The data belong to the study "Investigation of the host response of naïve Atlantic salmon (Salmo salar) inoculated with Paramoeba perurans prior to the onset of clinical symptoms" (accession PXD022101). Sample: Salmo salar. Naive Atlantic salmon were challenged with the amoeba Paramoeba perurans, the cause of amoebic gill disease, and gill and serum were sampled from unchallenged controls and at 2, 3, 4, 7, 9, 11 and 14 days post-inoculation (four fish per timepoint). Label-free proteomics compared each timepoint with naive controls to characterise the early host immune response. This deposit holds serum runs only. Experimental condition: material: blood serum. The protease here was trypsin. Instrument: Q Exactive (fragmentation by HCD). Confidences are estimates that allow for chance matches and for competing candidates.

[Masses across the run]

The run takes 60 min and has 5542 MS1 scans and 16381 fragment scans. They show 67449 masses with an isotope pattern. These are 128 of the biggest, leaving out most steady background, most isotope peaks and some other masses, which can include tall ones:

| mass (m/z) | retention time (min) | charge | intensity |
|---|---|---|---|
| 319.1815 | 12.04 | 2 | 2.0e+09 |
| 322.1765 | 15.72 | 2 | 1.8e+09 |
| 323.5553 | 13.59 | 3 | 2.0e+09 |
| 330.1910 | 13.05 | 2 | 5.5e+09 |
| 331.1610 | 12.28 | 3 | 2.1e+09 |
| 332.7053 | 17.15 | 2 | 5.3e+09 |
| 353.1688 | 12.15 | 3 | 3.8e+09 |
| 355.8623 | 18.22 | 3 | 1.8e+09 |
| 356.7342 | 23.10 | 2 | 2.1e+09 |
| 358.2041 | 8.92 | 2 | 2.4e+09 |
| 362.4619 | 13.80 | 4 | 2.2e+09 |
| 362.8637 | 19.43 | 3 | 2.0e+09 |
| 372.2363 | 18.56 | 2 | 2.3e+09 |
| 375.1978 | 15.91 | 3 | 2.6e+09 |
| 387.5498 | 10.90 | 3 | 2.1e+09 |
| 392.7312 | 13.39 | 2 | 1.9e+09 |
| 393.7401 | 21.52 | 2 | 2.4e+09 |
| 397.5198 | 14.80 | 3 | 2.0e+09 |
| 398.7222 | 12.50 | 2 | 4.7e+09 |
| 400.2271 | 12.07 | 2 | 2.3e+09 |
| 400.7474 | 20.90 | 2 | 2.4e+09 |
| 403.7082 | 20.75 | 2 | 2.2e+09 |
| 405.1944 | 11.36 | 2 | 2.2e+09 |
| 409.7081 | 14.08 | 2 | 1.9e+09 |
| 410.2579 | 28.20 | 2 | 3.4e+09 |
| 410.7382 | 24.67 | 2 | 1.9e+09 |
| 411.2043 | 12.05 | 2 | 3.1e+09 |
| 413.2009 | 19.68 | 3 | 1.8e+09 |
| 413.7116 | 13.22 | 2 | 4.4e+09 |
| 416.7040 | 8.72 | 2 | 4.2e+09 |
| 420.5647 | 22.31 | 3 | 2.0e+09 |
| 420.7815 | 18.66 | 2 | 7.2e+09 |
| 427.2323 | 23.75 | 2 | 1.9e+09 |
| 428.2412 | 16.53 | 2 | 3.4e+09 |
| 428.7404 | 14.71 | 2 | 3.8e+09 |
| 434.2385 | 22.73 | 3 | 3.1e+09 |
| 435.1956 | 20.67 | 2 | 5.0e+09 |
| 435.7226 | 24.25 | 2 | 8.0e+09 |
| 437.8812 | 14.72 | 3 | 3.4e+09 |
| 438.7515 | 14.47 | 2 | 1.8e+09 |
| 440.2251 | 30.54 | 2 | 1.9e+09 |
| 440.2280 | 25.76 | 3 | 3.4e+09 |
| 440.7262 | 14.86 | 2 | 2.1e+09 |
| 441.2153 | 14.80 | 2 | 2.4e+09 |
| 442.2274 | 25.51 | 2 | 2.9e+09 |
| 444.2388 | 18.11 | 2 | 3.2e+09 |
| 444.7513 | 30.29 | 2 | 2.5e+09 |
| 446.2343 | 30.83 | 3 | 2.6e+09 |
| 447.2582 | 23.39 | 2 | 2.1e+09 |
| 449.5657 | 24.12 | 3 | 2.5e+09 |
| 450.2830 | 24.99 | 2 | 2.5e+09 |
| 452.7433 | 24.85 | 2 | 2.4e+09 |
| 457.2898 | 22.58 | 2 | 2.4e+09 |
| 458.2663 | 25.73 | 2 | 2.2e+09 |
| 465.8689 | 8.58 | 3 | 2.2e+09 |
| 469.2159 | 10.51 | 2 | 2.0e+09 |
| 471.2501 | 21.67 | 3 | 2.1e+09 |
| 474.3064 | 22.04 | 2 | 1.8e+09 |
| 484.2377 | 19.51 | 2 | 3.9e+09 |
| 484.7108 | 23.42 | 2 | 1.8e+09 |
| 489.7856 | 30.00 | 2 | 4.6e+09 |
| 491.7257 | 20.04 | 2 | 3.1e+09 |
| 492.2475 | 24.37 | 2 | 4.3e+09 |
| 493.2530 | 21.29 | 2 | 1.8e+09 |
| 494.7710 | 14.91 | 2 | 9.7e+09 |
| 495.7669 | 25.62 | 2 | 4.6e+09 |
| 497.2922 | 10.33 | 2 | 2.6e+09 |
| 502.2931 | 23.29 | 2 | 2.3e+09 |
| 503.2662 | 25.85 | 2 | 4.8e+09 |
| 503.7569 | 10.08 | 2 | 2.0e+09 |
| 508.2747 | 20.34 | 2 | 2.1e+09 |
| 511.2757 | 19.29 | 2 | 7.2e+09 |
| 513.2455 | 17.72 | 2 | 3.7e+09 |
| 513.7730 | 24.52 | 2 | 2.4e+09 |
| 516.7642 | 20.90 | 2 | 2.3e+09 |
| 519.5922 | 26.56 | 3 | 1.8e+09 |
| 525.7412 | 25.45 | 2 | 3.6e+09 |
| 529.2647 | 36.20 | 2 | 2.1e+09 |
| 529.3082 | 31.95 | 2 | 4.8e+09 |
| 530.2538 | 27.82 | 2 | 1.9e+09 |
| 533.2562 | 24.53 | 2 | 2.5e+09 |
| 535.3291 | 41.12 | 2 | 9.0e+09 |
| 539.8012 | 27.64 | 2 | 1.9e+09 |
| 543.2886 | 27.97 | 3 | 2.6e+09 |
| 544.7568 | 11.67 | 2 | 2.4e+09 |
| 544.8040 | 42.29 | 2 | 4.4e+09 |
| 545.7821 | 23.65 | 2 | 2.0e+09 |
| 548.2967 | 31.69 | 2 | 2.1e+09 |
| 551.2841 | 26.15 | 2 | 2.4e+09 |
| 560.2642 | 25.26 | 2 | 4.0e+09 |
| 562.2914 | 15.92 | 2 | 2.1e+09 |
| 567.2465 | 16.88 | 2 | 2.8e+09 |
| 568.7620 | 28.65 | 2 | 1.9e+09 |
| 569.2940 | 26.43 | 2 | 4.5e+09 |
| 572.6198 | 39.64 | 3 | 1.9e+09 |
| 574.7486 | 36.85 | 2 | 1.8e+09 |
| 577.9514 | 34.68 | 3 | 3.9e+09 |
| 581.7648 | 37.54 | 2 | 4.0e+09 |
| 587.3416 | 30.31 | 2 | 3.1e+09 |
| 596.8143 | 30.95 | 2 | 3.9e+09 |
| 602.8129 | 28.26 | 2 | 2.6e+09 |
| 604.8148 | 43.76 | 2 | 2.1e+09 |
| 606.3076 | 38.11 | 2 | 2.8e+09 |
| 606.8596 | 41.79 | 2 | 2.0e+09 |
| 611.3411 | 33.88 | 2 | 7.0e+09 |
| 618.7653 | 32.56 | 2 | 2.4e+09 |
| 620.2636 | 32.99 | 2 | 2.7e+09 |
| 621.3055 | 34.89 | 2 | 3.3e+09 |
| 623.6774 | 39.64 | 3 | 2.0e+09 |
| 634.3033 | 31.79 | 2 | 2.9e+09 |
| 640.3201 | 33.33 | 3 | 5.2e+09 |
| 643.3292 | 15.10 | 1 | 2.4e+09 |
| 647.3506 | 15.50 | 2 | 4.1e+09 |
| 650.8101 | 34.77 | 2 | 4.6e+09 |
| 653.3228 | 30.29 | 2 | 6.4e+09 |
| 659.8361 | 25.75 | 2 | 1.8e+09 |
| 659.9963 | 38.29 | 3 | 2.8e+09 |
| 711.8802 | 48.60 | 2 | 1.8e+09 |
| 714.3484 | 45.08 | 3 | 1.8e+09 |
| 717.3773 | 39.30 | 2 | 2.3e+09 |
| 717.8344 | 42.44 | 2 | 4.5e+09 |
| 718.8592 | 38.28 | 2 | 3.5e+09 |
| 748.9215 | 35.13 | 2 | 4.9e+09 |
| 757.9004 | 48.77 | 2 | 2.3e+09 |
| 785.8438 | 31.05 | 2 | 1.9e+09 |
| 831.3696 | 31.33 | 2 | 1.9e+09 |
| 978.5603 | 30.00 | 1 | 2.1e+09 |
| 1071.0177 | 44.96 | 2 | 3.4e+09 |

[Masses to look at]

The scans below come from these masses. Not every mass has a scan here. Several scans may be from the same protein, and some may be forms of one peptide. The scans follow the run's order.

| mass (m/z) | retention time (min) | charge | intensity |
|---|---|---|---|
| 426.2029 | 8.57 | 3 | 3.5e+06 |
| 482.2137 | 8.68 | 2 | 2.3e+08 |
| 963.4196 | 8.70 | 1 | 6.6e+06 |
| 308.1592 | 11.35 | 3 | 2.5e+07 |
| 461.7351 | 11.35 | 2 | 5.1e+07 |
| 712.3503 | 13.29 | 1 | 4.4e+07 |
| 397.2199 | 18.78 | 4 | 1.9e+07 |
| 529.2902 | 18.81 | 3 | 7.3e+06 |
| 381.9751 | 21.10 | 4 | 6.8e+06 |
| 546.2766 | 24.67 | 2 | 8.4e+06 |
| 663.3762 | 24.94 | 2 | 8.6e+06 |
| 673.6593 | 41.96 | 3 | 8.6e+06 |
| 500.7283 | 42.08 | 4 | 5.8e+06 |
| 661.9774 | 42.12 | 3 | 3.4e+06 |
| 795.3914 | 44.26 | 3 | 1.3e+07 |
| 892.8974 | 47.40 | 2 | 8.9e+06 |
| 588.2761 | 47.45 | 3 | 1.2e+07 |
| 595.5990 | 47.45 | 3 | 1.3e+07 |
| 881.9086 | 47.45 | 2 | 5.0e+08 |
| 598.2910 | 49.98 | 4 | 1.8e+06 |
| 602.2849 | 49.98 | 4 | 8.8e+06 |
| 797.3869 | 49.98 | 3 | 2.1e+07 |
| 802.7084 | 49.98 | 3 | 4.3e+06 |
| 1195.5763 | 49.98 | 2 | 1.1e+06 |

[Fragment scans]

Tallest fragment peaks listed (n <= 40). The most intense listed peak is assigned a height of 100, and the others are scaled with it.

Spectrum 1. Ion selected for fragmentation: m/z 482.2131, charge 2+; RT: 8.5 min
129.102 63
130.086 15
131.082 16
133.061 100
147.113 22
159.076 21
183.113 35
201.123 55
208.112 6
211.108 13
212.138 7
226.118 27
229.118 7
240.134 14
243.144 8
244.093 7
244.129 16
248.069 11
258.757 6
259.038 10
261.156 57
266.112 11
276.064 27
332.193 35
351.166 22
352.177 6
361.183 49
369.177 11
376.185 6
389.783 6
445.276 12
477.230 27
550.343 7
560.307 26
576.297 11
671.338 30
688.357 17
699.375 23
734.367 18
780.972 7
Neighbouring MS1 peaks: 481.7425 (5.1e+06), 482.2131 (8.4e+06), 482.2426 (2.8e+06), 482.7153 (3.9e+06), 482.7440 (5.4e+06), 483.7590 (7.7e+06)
Putative peptide: DC(+57.02)QDIANK (prob. 0.99)
Protein: Fibrinogen gamma chain (fgg, A0A1S3RF10)
Fragment ions: 129.102 -> y1-H2O, 130.086 -> y1-NH3, 147.113 -> y1, 243.144 -> y2-H2O, 244.129 -> y2-NH3, 248.069 -> a2, 261.156 -> y2, 276.064 -> b2, 332.193 -> y3, 445.276 -> y4, 560.307 -> y5, 671.338 -> y6-NH3, 688.357 -> y6

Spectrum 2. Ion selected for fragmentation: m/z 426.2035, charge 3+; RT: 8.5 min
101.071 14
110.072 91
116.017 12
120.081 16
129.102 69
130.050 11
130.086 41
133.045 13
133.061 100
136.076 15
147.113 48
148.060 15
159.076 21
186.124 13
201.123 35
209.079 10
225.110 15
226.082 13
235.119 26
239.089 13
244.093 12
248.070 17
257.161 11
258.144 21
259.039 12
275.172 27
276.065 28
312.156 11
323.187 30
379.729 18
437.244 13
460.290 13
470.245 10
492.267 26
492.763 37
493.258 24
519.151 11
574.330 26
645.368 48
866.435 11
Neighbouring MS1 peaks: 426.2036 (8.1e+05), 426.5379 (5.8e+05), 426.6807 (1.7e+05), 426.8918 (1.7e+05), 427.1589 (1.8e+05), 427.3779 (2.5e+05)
Relative to scan 1, this peptide measures about 313.18 Da heavier. Recurring here: scan 1's b2 and y1. Moved by the same mass: that scan's y2 to 574.330 (y5 here), y3 to 645.368 (y6 here).
Putative peptide: DC(+57.02)QDIANK(+57.02)GAK (prob. 0.75); something unlisted (prob. 0.25)
Protein: Fibrinogen gamma chain (fgg, A0A1S3RF10), if the peptide is right
Fragment ions: 101.071 -> imm. Q, 129.102 -> y1-H2O, 130.086 -> y1-NH3, 147.113 -> y1, 201.123 -> y2-NH3, 244.093 -> int QD, 248.070 -> a2, 257.161 -> y3-H2O, 258.144 -> y3-NH3, 275.172 -> y3, 276.065 -> b2, 323.187 -> y6^2, 379.729 -> y7^2, 437.244 -> y8^2, 460.290 -> y4, 492.267 -> y9-H2O^2, 492.763 -> y9-NH3^2, 519.151 -> b4, 574.330 -> y5, 645.368 -> y6

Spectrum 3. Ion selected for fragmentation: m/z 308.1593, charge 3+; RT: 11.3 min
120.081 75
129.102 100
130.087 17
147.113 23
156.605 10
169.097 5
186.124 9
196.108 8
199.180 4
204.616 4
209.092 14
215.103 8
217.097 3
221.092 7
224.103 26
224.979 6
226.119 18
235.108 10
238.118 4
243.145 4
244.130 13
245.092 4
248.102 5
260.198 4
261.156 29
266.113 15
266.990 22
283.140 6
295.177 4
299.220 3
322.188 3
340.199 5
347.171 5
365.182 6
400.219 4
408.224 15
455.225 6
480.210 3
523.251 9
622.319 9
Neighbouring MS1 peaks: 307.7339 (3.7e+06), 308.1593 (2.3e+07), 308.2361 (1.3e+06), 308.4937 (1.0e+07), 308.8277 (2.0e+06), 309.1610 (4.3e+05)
Putative peptide: DGKVDFNK (prob. 0.99)
Protein: Fibrinogen gamma chain (fgg, A0A1S3RF10)
Fragment ions: 120.081 -> imm. F, 129.102 -> y1-H2O, 130.087 -> y1-NH3, 147.113 -> y1, 204.616 -> y3^2, 243.145 -> y2-H2O, 244.130 -> y2-NH3, 261.156 -> y2, 283.140 -> b3-H2O, 400.219 -> b4, 408.224 -> y3, 523.251 -> y4, 622.319 -> y5

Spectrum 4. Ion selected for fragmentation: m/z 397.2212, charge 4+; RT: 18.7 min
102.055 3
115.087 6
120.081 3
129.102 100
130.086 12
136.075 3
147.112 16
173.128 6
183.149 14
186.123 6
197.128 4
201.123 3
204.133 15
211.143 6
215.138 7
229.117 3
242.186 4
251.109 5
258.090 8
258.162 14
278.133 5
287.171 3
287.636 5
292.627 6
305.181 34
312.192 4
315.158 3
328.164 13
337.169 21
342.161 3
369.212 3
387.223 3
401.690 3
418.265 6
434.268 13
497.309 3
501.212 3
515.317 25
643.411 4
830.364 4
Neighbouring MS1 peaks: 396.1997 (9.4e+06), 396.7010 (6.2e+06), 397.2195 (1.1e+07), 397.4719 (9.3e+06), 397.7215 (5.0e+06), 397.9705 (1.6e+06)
Putative peptide: PC(+57.02)KDTVEIKPITGK (prob. 0.99)
Protein: Fibrinogen gamma chain (fgg, A0A1S3RF10)
Fragment ions: 102.055 -> imm. E, 129.102 -> y1-H2O, 130.086 -> y1-NH3, 147.112 -> y1, 183.149 -> int PI-CO, 186.123 -> y2-H2O, 197.128 -> int IT-H2O, 201.123 -> y4-NH3^2, 204.133 -> y2, 211.143 -> int PI, 215.138 -> int IT, 229.117 -> int VE, 242.186 -> int IK, 251.109 -> b4^2, 258.090 -> b2, 258.162 -> y5^2, 287.171 -> y3-H2O, 292.627 -> b5-H2O^2, 305.181 -> y3, 312.192 -> int PIT, 342.161 -> b6-H2O^2, 369.212 -> int PITG, 418.265 -> y4, 434.268 -> y8-H2O^2, 497.309 -> y5-H2O, 501.212 -> b4, 515.317 -> y5, 643.411 -> y6, 830.364 -> b7

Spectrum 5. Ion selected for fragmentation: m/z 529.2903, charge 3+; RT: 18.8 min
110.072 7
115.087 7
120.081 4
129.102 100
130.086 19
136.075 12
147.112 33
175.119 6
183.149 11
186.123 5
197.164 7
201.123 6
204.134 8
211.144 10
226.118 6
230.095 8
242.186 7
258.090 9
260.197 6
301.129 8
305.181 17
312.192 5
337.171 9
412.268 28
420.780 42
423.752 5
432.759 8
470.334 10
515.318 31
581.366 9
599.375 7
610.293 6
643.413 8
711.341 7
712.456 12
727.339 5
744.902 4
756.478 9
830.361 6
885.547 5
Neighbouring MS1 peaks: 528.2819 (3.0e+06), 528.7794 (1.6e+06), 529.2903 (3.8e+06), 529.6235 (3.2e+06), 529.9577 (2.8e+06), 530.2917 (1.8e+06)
Same neutral mass as scan 4, at another charge and at about the same time. The peaks in common include that scan's b2, y1, y2, y3, y5 and y6.
Putative peptide: PC(+57.02)KDTVEIKPITGK (prob. 0.99)
Protein: Fibrinogen gamma chain (fgg, A0A1S3RF10)
Fragment ions: 129.102 -> y1-H2O, 130.086 -> y1-NH3, 147.112 -> y1, 186.123 -> y2-H2O, 201.123 -> y4-NH3^2, 204.134 -> y2, 230.095 -> a2, 258.090 -> b2, 305.181 -> y3, 312.192 -> int PIT, 515.318 -> y5, 643.413 -> y6, 744.902 -> y13^2

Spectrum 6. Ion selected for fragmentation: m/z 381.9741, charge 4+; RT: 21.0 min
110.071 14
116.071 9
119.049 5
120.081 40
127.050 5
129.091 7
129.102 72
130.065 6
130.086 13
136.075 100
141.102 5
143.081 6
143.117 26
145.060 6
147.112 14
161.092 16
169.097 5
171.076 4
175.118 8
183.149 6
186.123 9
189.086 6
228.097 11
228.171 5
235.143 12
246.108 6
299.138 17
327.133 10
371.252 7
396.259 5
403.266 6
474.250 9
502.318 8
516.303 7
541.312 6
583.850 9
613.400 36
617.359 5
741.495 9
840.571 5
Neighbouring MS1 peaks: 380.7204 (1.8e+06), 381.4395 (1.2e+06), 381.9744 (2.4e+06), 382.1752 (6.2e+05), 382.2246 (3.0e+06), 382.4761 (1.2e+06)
Putative peptide: TSGLYYVKPLK(+57.02)AK (prob. 0.75); something unlisted (prob. 0.25)
Protein: Fibrinogen gamma chain (fgg, A0A1S3RF10), if the peptide is right
Fragment ions: 127.050 -> int SG-H2O, 129.102 -> y1-H2O, 130.086 -> y1-NH3, 136.075 -> imm. Y, 145.060 -> int SG, 147.112 -> y1, 161.092 -> a2, 171.076 -> b2-H2O, 189.086 -> b2, 228.097 -> b3-H2O, 228.171 -> int VK, 246.108 -> b3, 299.138 -> int YY-CO, 327.133 -> int YY, 371.252 -> y6^2, 396.259 -> int PLK(+57.02), 403.266 -> y3, 502.318 -> y8^2, 583.850 -> y9^2, 613.400 -> y5, 741.495 -> y6, 840.571 -> y7

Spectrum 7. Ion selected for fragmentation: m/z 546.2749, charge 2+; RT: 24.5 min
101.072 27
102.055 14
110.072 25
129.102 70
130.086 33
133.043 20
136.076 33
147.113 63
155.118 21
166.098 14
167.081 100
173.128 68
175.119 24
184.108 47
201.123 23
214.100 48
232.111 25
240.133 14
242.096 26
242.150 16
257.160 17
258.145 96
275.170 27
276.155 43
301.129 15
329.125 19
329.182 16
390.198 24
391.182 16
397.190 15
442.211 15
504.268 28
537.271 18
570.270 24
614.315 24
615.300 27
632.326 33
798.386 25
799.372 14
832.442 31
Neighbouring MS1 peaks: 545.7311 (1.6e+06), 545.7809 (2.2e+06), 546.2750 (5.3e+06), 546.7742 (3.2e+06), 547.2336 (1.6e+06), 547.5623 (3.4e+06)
Putative peptide: QMSIQLDQ(+0.98)K (prob. 0.85); something unlisted (prob. 0.15)
Protein: Fibrinogen gamma chain (fgg, A0A1S3RF10)
Fragment ions: 101.072 -> a1, 129.102 -> y1-H2O, 130.086 -> y1-NH3, 147.113 -> y1, 232.111 -> a2, 242.096 -> b2-H2O, 258.145 -> y2-H2O, 276.155 -> y2, 329.125 -> b3-H2O, 329.182 -> int SIQ, 391.182 -> y3, 442.211 -> b4-H2O, 504.268 -> y4, 537.271 -> precursor-H2O^2, 570.270 -> b5-H2O, 614.315 -> y5-H2O, 615.300 -> y5-NH3, 632.326 -> y5, 798.386 -> b7-H2O, 799.372 -> b7-NH3, 832.442 -> y7

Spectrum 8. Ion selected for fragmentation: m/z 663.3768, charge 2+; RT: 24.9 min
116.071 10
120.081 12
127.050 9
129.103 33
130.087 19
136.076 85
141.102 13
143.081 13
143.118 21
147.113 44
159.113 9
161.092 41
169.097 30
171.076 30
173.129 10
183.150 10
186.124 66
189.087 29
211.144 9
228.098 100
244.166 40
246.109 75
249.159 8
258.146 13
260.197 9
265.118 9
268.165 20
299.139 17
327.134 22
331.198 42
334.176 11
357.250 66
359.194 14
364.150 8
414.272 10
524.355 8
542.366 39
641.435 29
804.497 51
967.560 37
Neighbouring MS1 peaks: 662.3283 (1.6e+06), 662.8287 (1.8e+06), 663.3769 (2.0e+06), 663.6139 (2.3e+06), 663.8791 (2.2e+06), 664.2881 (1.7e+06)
Putative peptide: TSGLYYVK(+57.02)PLK (prob. 0.75); something unlisted (prob. 0.25)
Protein: Fibrinogen gamma chain (fgg, A0A1S3RF10), if the peptide is right
Fragment ions: 129.103 -> y1-H2O, 130.087 -> y1-NH3, 136.076 -> imm. Y, 147.113 -> y1, 161.092 -> a2, 171.076 -> b2-H2O, 183.150 -> int PL-CO, 189.087 -> b2, 211.144 -> int PL, 228.098 -> b3-H2O, 246.109 -> b3, 258.146 -> int SGL, 260.197 -> y2, 299.139 -> int YY-CO, 327.134 -> int YY, 331.198 -> a4, 334.176 -> int GLY, 357.250 -> y3, 359.194 -> b4, 524.355 -> y4-H2O, 542.366 -> y4, 641.435 -> y5, 804.497 -> y6, 967.560 -> y7

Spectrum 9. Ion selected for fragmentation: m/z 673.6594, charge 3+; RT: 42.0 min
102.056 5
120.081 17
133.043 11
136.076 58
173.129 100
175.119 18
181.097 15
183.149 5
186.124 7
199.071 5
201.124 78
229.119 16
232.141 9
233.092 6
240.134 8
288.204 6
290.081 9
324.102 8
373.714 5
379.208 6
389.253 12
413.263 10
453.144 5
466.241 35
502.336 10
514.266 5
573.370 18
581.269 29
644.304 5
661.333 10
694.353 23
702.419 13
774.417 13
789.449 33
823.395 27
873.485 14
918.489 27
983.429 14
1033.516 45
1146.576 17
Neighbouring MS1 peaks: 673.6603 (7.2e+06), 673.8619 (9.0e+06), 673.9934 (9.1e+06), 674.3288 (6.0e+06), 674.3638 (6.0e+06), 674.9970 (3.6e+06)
Putative peptide: AK(+57.02)EQFLVYC(+57.02)EIDSFGR (prob. 0.45); (+57.02)-AKEQFLVYC(+57.02)EIDSFGR (prob. 0.30); something unlisted (prob. 0.25)
These differ only in where the modification sits.
Protein: Fibrinogen gamma chain (fgg, A0A1S3RF10), if the peptide is right
Fragment ions for the leading candidate: 102.056 -> imm. E, 120.081 -> b2-H2O^2, 133.043 -> imm. C(cam), 136.076 -> imm. Y, 175.119 -> y1, 232.141 -> y2, 240.134 -> b2-NH3, 379.208 -> y3, 453.144 -> int YC(+57.02)E, 466.241 -> y4, 514.266 -> b4, 581.269 -> y5, 644.304 -> b5-NH3, 661.333 -> b5, 694.353 -> y6, 774.417 -> b6, 823.395 -> y7, 873.485 -> b7, 983.429 -> y8

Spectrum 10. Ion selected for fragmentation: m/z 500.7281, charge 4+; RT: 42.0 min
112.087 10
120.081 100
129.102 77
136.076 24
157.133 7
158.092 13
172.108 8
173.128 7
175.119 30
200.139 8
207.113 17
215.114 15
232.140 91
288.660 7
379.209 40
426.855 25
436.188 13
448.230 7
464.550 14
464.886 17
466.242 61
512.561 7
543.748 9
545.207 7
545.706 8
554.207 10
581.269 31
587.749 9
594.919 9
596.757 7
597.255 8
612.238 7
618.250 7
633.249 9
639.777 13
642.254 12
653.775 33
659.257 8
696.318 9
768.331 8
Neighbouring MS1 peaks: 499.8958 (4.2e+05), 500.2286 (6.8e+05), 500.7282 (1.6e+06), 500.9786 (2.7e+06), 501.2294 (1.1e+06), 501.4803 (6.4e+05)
Putative peptide: AKEQFLVYC(+57.02)EIDSFGR with a calcium ion in place of two protons (+37.947 Da) (unlocalised) (prob. 0.90)
Protein: Fibrinogen gamma chain (fgg, A0A1S3RF10)
Fragment ions: 112.087 -> imm. R-NH3, 120.081 -> imm. F, 136.076 -> imm. Y, 158.092 -> y1-NH3, 175.119 -> y1, 200.139 -> b2, 215.114 -> y2-NH3, 232.140 -> y2, 379.209 -> y3, 448.230 -> y4-H2O, 466.242 -> y4, 581.269 -> y5, 633.249 -> y10-H2O^2, 642.254 -> y10^2, 653.775 -> b10^2

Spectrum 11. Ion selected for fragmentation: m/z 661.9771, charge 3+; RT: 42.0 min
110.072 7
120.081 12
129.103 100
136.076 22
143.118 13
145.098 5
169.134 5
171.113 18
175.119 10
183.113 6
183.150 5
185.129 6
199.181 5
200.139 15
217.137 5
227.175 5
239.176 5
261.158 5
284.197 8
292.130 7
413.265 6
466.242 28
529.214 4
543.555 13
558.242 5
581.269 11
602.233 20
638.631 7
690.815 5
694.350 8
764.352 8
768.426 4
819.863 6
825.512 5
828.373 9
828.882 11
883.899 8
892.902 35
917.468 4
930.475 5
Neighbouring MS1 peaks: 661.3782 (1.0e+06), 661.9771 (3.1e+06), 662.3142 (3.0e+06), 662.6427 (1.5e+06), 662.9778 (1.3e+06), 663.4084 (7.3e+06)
Against scan 10, this peptide measures about 15.97 Da lighter. The peaks in common include scan 10's b2, y1, y4 and y5.
Putative peptide: AKEQFLVYC(+57.02)EIDSFGR and a sodium ion in place of a proton (+21.982 Da), position not fixed by the fragments (prob. 0.90)
Protein: Fibrinogen gamma chain (fgg, A0A1S3RF10)
Fragment ions: 120.081 -> imm. F, 136.076 -> imm. Y, 175.119 -> y1, 183.113 -> b2-NH3, 200.139 -> b2, 292.130 -> int SFG, 466.242 -> y4, 581.269 -> y5, 690.815 -> y11^2, 694.350 -> y6, 764.352 -> y12^2, 819.863 -> y13-NH3^2, 828.373 -> y13^2, 828.882 -> y13^2 13C, 883.899 -> y14-H2O^2, 892.902 -> y14^2

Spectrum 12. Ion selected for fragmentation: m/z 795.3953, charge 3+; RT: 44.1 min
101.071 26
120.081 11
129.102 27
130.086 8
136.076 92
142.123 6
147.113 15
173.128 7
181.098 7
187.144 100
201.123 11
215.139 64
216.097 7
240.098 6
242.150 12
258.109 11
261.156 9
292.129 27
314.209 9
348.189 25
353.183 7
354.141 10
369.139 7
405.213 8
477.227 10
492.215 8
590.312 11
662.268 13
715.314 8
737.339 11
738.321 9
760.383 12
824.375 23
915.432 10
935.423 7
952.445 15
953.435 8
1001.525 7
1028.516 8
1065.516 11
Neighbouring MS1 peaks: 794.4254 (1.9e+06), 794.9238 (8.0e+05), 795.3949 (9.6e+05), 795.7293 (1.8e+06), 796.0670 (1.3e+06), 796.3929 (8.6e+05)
Putative peptide: TIVSQEEQIYQLQSM(+15.99)LESNK (prob. 0.99)
Protein: Fibrinogen gamma chain (fgg, A0A1S3RF10)
Fragment ions: 101.071 -> imm. Q, 129.102 -> y1-H2O, 130.086 -> y1-NH3, 136.076 -> imm. Y, 147.113 -> y1, 187.144 -> a2, 215.139 -> b2, 216.097 -> int SQ, 240.098 -> int QE-H2O, 242.150 -> int QI, 258.109 -> int QE, 261.156 -> y2, 292.129 -> int YQ, 314.209 -> b3, 348.189 -> y3, 405.213 -> int QIY, 477.227 -> y4, 590.312 -> y5, 737.339 -> y6, 760.383 -> y7-CH4SO, 824.375 -> y7, 915.432 -> b8, 935.423 -> y8-NH3, 952.445 -> y8, 1001.525 -> y9-CH4SO, 1028.516 -> b9, 1065.516 -> y9

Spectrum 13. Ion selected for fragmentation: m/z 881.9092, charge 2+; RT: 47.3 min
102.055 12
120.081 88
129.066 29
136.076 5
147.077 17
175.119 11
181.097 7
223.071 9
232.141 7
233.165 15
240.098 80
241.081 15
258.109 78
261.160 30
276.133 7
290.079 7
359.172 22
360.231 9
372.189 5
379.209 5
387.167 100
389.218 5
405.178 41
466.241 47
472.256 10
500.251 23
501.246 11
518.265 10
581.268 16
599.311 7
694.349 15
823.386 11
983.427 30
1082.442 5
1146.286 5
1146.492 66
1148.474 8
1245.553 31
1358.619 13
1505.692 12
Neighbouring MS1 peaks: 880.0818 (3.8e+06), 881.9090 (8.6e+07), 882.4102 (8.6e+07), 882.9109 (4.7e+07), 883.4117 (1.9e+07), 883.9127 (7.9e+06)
Relative to scan 11, this peptide measures about 221.11 Da lighter. The peaks in common include scan 11's y1, y4, y5 and y6.
Putative peptide: EQFLVYC(+57.02)EIDSFGR (prob. 0.99)
Protein: Fibrinogen gamma chain (fgg, A0A1S3RF10)
Fragment ions: 102.055 -> a1, 120.081 -> imm. F, 136.076 -> imm. Y, 175.119 -> y1, 232.141 -> y2, 233.165 -> int FL-CO, 240.098 -> b2-H2O, 241.081 -> b2-NH3, 258.109 -> b2, 261.160 -> int FL, 276.133 -> int QF, 290.079 -> int C(+57.02)E, 360.231 -> int FLV, 379.209 -> y3, 387.167 -> b3-H2O, 389.218 -> int QFL, 405.178 -> b3, 466.241 -> y4, 500.251 -> b4-H2O, 518.265 -> b4, 581.268 -> y5, 599.311 -> b5-H2O, 694.349 -> y6, 823.386 -> y7, 983.427 -> y8, 1146.492 -> y9, 1245.553 -> y10

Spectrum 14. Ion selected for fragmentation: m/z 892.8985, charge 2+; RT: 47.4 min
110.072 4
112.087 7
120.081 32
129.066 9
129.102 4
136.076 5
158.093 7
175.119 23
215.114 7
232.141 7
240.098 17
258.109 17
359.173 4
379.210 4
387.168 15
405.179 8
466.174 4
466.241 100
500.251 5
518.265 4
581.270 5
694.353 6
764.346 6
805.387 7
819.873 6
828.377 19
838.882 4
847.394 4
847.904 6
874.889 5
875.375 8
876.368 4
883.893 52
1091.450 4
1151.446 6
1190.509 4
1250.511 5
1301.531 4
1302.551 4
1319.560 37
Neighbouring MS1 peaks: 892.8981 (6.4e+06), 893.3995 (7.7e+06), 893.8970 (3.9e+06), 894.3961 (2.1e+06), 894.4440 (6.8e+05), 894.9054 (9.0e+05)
Against scan 13, this peptide measures about 21.98 Da heavier. Shared peaks include scan 13's b3, b4, y1, y2, y3, y4, y5 and y6.
Putative peptide: EQFLVYC(+57.02)EIDSFGR with a sodium ion in place of a proton (+21.982 Da) (unlocalised) (prob. 0.90)
Protein: Fibrinogen gamma chain (fgg, A0A1S3RF10)
Fragment ions: 112.087 -> imm. R-NH3, 120.081 -> imm. F, 136.076 -> imm. Y, 158.093 -> y1-NH3, 175.119 -> y1, 215.114 -> y2-NH3, 232.141 -> y2, 240.098 -> b2-H2O, 258.109 -> b2, 379.210 -> y3, 387.168 -> b3-H2O, 405.179 -> b3, 466.241 -> y4, 500.251 -> b4-H2O, 518.265 -> b4, 581.270 -> y5, 694.353 -> y6, 764.346 -> y12^2, 819.873 -> y13-NH3^2, 828.377 -> y13^2, 883.893 -> precursor-H2O^2, 1091.450 -> b8, 1151.446 -> y9-NH3, 1250.511 -> y10-NH3, 1319.560 -> b10

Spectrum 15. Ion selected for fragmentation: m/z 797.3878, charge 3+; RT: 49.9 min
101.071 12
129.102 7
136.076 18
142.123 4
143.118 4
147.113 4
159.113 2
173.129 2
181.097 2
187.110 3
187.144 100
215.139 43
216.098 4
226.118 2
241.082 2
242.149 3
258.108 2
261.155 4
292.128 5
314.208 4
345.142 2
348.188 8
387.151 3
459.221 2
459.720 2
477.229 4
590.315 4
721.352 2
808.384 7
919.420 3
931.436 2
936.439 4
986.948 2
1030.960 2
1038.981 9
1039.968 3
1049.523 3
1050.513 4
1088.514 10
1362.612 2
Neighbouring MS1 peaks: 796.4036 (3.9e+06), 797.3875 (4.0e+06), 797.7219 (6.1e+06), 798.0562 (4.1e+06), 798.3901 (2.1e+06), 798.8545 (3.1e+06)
Against scan 12, the neutral mass is about 5.98 Da heavier. Recurring here: that scan's b2, b3, y1, y2, y3, y4 and y5.
Putative peptide: TIVSQEEQIYQLQSMLESNK plus a sodium ion in place of a proton (+21.982 Da), site not determined (prob. 0.90)
Protein: Fibrinogen gamma chain (fgg, A0A1S3RF10)
Fragment ions: 101.071 -> imm. Q, 129.102 -> y1-H2O, 136.076 -> imm. Y, 147.113 -> y1, 187.144 -> a2, 215.139 -> b2, 216.098 -> int SQ, 242.149 -> int QI, 258.108 -> int QE, 261.155 -> y2, 292.128 -> int YQ, 314.208 -> b3, 345.142 -> int SQE, 348.188 -> y3, 459.221 -> y4-H2O, 459.720 -> y8-H2O^2, 477.229 -> y4, 590.315 -> y5, 721.352 -> y6, 808.384 -> y7, 919.420 -> b8-H2O, 931.436 -> y15^2, 936.439 -> y8, 986.948 -> y16-NH3^2, 1038.981 -> y17^2, 1049.523 -> y9, 1050.513 -> b9, 1088.514 -> y18^2

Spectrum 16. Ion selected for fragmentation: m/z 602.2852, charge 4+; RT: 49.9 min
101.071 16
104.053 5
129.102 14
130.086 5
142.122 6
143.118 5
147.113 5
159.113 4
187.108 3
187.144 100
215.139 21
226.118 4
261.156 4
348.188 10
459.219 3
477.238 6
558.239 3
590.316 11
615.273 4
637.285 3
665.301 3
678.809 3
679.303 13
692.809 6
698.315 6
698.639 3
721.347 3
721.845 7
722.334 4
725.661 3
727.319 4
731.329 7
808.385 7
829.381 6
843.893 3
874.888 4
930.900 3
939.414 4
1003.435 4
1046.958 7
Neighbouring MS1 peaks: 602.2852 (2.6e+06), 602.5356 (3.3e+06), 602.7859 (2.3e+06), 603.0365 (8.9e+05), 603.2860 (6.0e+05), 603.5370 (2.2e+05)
Against scan 15, the neutral mass is about 15.97 Da heavier. Shared peaks include that scan's b2, y1, y2, y3, y5, y6 and y7. Shifted by that mass, divided by the ion's charge: that scan's y15^2 to 939.414, y17^2 to 1046.958.
Putative peptide: TIVSQEEQIYQLQSMLESNK with a calcium ion in place of two protons (+37.947 Da) (unlocalised) (prob. 0.90)
Protein: Fibrinogen gamma chain (fgg, A0A1S3RF10)
Fragment ions: 101.071 -> imm. Q, 104.053 -> imm. M, 129.102 -> y1-H2O, 130.086 -> y1-NH3, 147.113 -> y1, 159.113 -> int VS-CO, 187.108 -> int VS, 187.144 -> a2, 215.139 -> b2, 261.156 -> y2, 348.188 -> y3, 459.219 -> y4-H2O, 590.316 -> y5, 721.347 -> y6, 808.385 -> y7, 874.888 -> y14^2, 930.900 -> y15-NH3^2, 939.414 -> y15^2, 1003.435 -> y16^2, 1046.958 -> y17^2

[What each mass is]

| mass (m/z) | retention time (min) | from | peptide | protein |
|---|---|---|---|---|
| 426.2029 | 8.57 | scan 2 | DC(+57.02)QDIANK(+57.02)GAK (uncertain) | fgg, if the peptide is right |
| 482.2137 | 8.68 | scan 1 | DC(+57.02)QDIANK | fgg |
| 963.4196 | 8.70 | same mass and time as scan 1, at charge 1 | DC(+57.02)QDIANK | fgg |
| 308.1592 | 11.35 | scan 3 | DGKVDFNK | fgg |
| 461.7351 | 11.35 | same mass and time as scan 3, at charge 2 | DGKVDFNK | fgg |
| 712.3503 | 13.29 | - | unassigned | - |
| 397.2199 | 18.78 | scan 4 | PC(+57.02)KDTVEIKPITGK | fgg |
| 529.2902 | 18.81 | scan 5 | PC(+57.02)KDTVEIKPITGK | fgg |
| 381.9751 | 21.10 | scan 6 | TSGLYYVKPLK(+57.02)AK (uncertain) | fgg, if the peptide is right |
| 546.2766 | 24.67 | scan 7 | QMSIQLDQ(+0.98)K | fgg |
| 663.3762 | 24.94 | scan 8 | TSGLYYVK(+57.02)PLK (uncertain) | fgg, if the peptide is right |
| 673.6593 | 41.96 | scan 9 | AK(+57.02)EQFLVYC(+57.02)EIDSFGR (only a guess) | fgg, if the peptide is right |
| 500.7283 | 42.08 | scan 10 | AKEQFLVYC(+57.02)EIDSFGR and a calcium ion in place of two protons (+37.947 Da), position not fixed by the fragments | fgg |
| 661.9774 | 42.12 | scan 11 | AKEQFLVYC(+57.02)EIDSFGR plus a sodium ion in place of a proton (+21.982 Da), site not determined | fgg |
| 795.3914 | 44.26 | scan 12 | TIVSQEEQIYQLQSM(+15.99)LESNK | fgg |
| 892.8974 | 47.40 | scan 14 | EQFLVYC(+57.02)EIDSFGR with a sodium ion in place of a proton (+21.982 Da) (unlocalised) | fgg |
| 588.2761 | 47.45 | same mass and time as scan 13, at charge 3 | EQFLVYC(+57.02)EIDSFGR | fgg |
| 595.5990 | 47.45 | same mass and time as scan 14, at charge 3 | EQFLVYC(+57.02)EIDSFGR with a sodium ion in place of a proton (+21.982 Da); the site is not settled | fgg |
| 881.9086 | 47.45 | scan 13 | EQFLVYC(+57.02)EIDSFGR | fgg |
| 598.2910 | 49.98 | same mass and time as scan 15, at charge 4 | TIVSQEEQIYQLQSMLESNK and a sodium ion in place of a proton (+21.982 Da), position not fixed by the fragments | fgg |
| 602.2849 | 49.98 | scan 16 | TIVSQEEQIYQLQSMLESNK and a calcium ion in place of two protons (+37.947 Da), position not fixed by the fragments | fgg |
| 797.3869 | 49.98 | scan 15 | TIVSQEEQIYQLQSMLESNK, carrying a sodium ion in place of a proton (+21.982 Da) at an undetermined site | fgg |
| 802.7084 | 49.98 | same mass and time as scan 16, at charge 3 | TIVSQEEQIYQLQSMLESNK + a calcium ion in place of two protons (+37.947 Da) (site open) | fgg |
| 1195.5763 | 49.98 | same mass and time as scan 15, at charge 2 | TIVSQEEQIYQLQSMLESNK, carrying a sodium ion in place of a proton (+21.982 Da) at an undetermined site | fgg |

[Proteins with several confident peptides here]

- Scans 1, 3, 4, 5, 7, 10, 11, 12, 13, 14, 15 and 16: 7 peptides of Fibrinogen gamma chain (fgg, A0A1S3RF10). These scans cover residues 118-137, 145-153, 157-178, 193-208 and 218-225 of its 429 residues. Scans 2, 6, 8 and 9 may belong here too.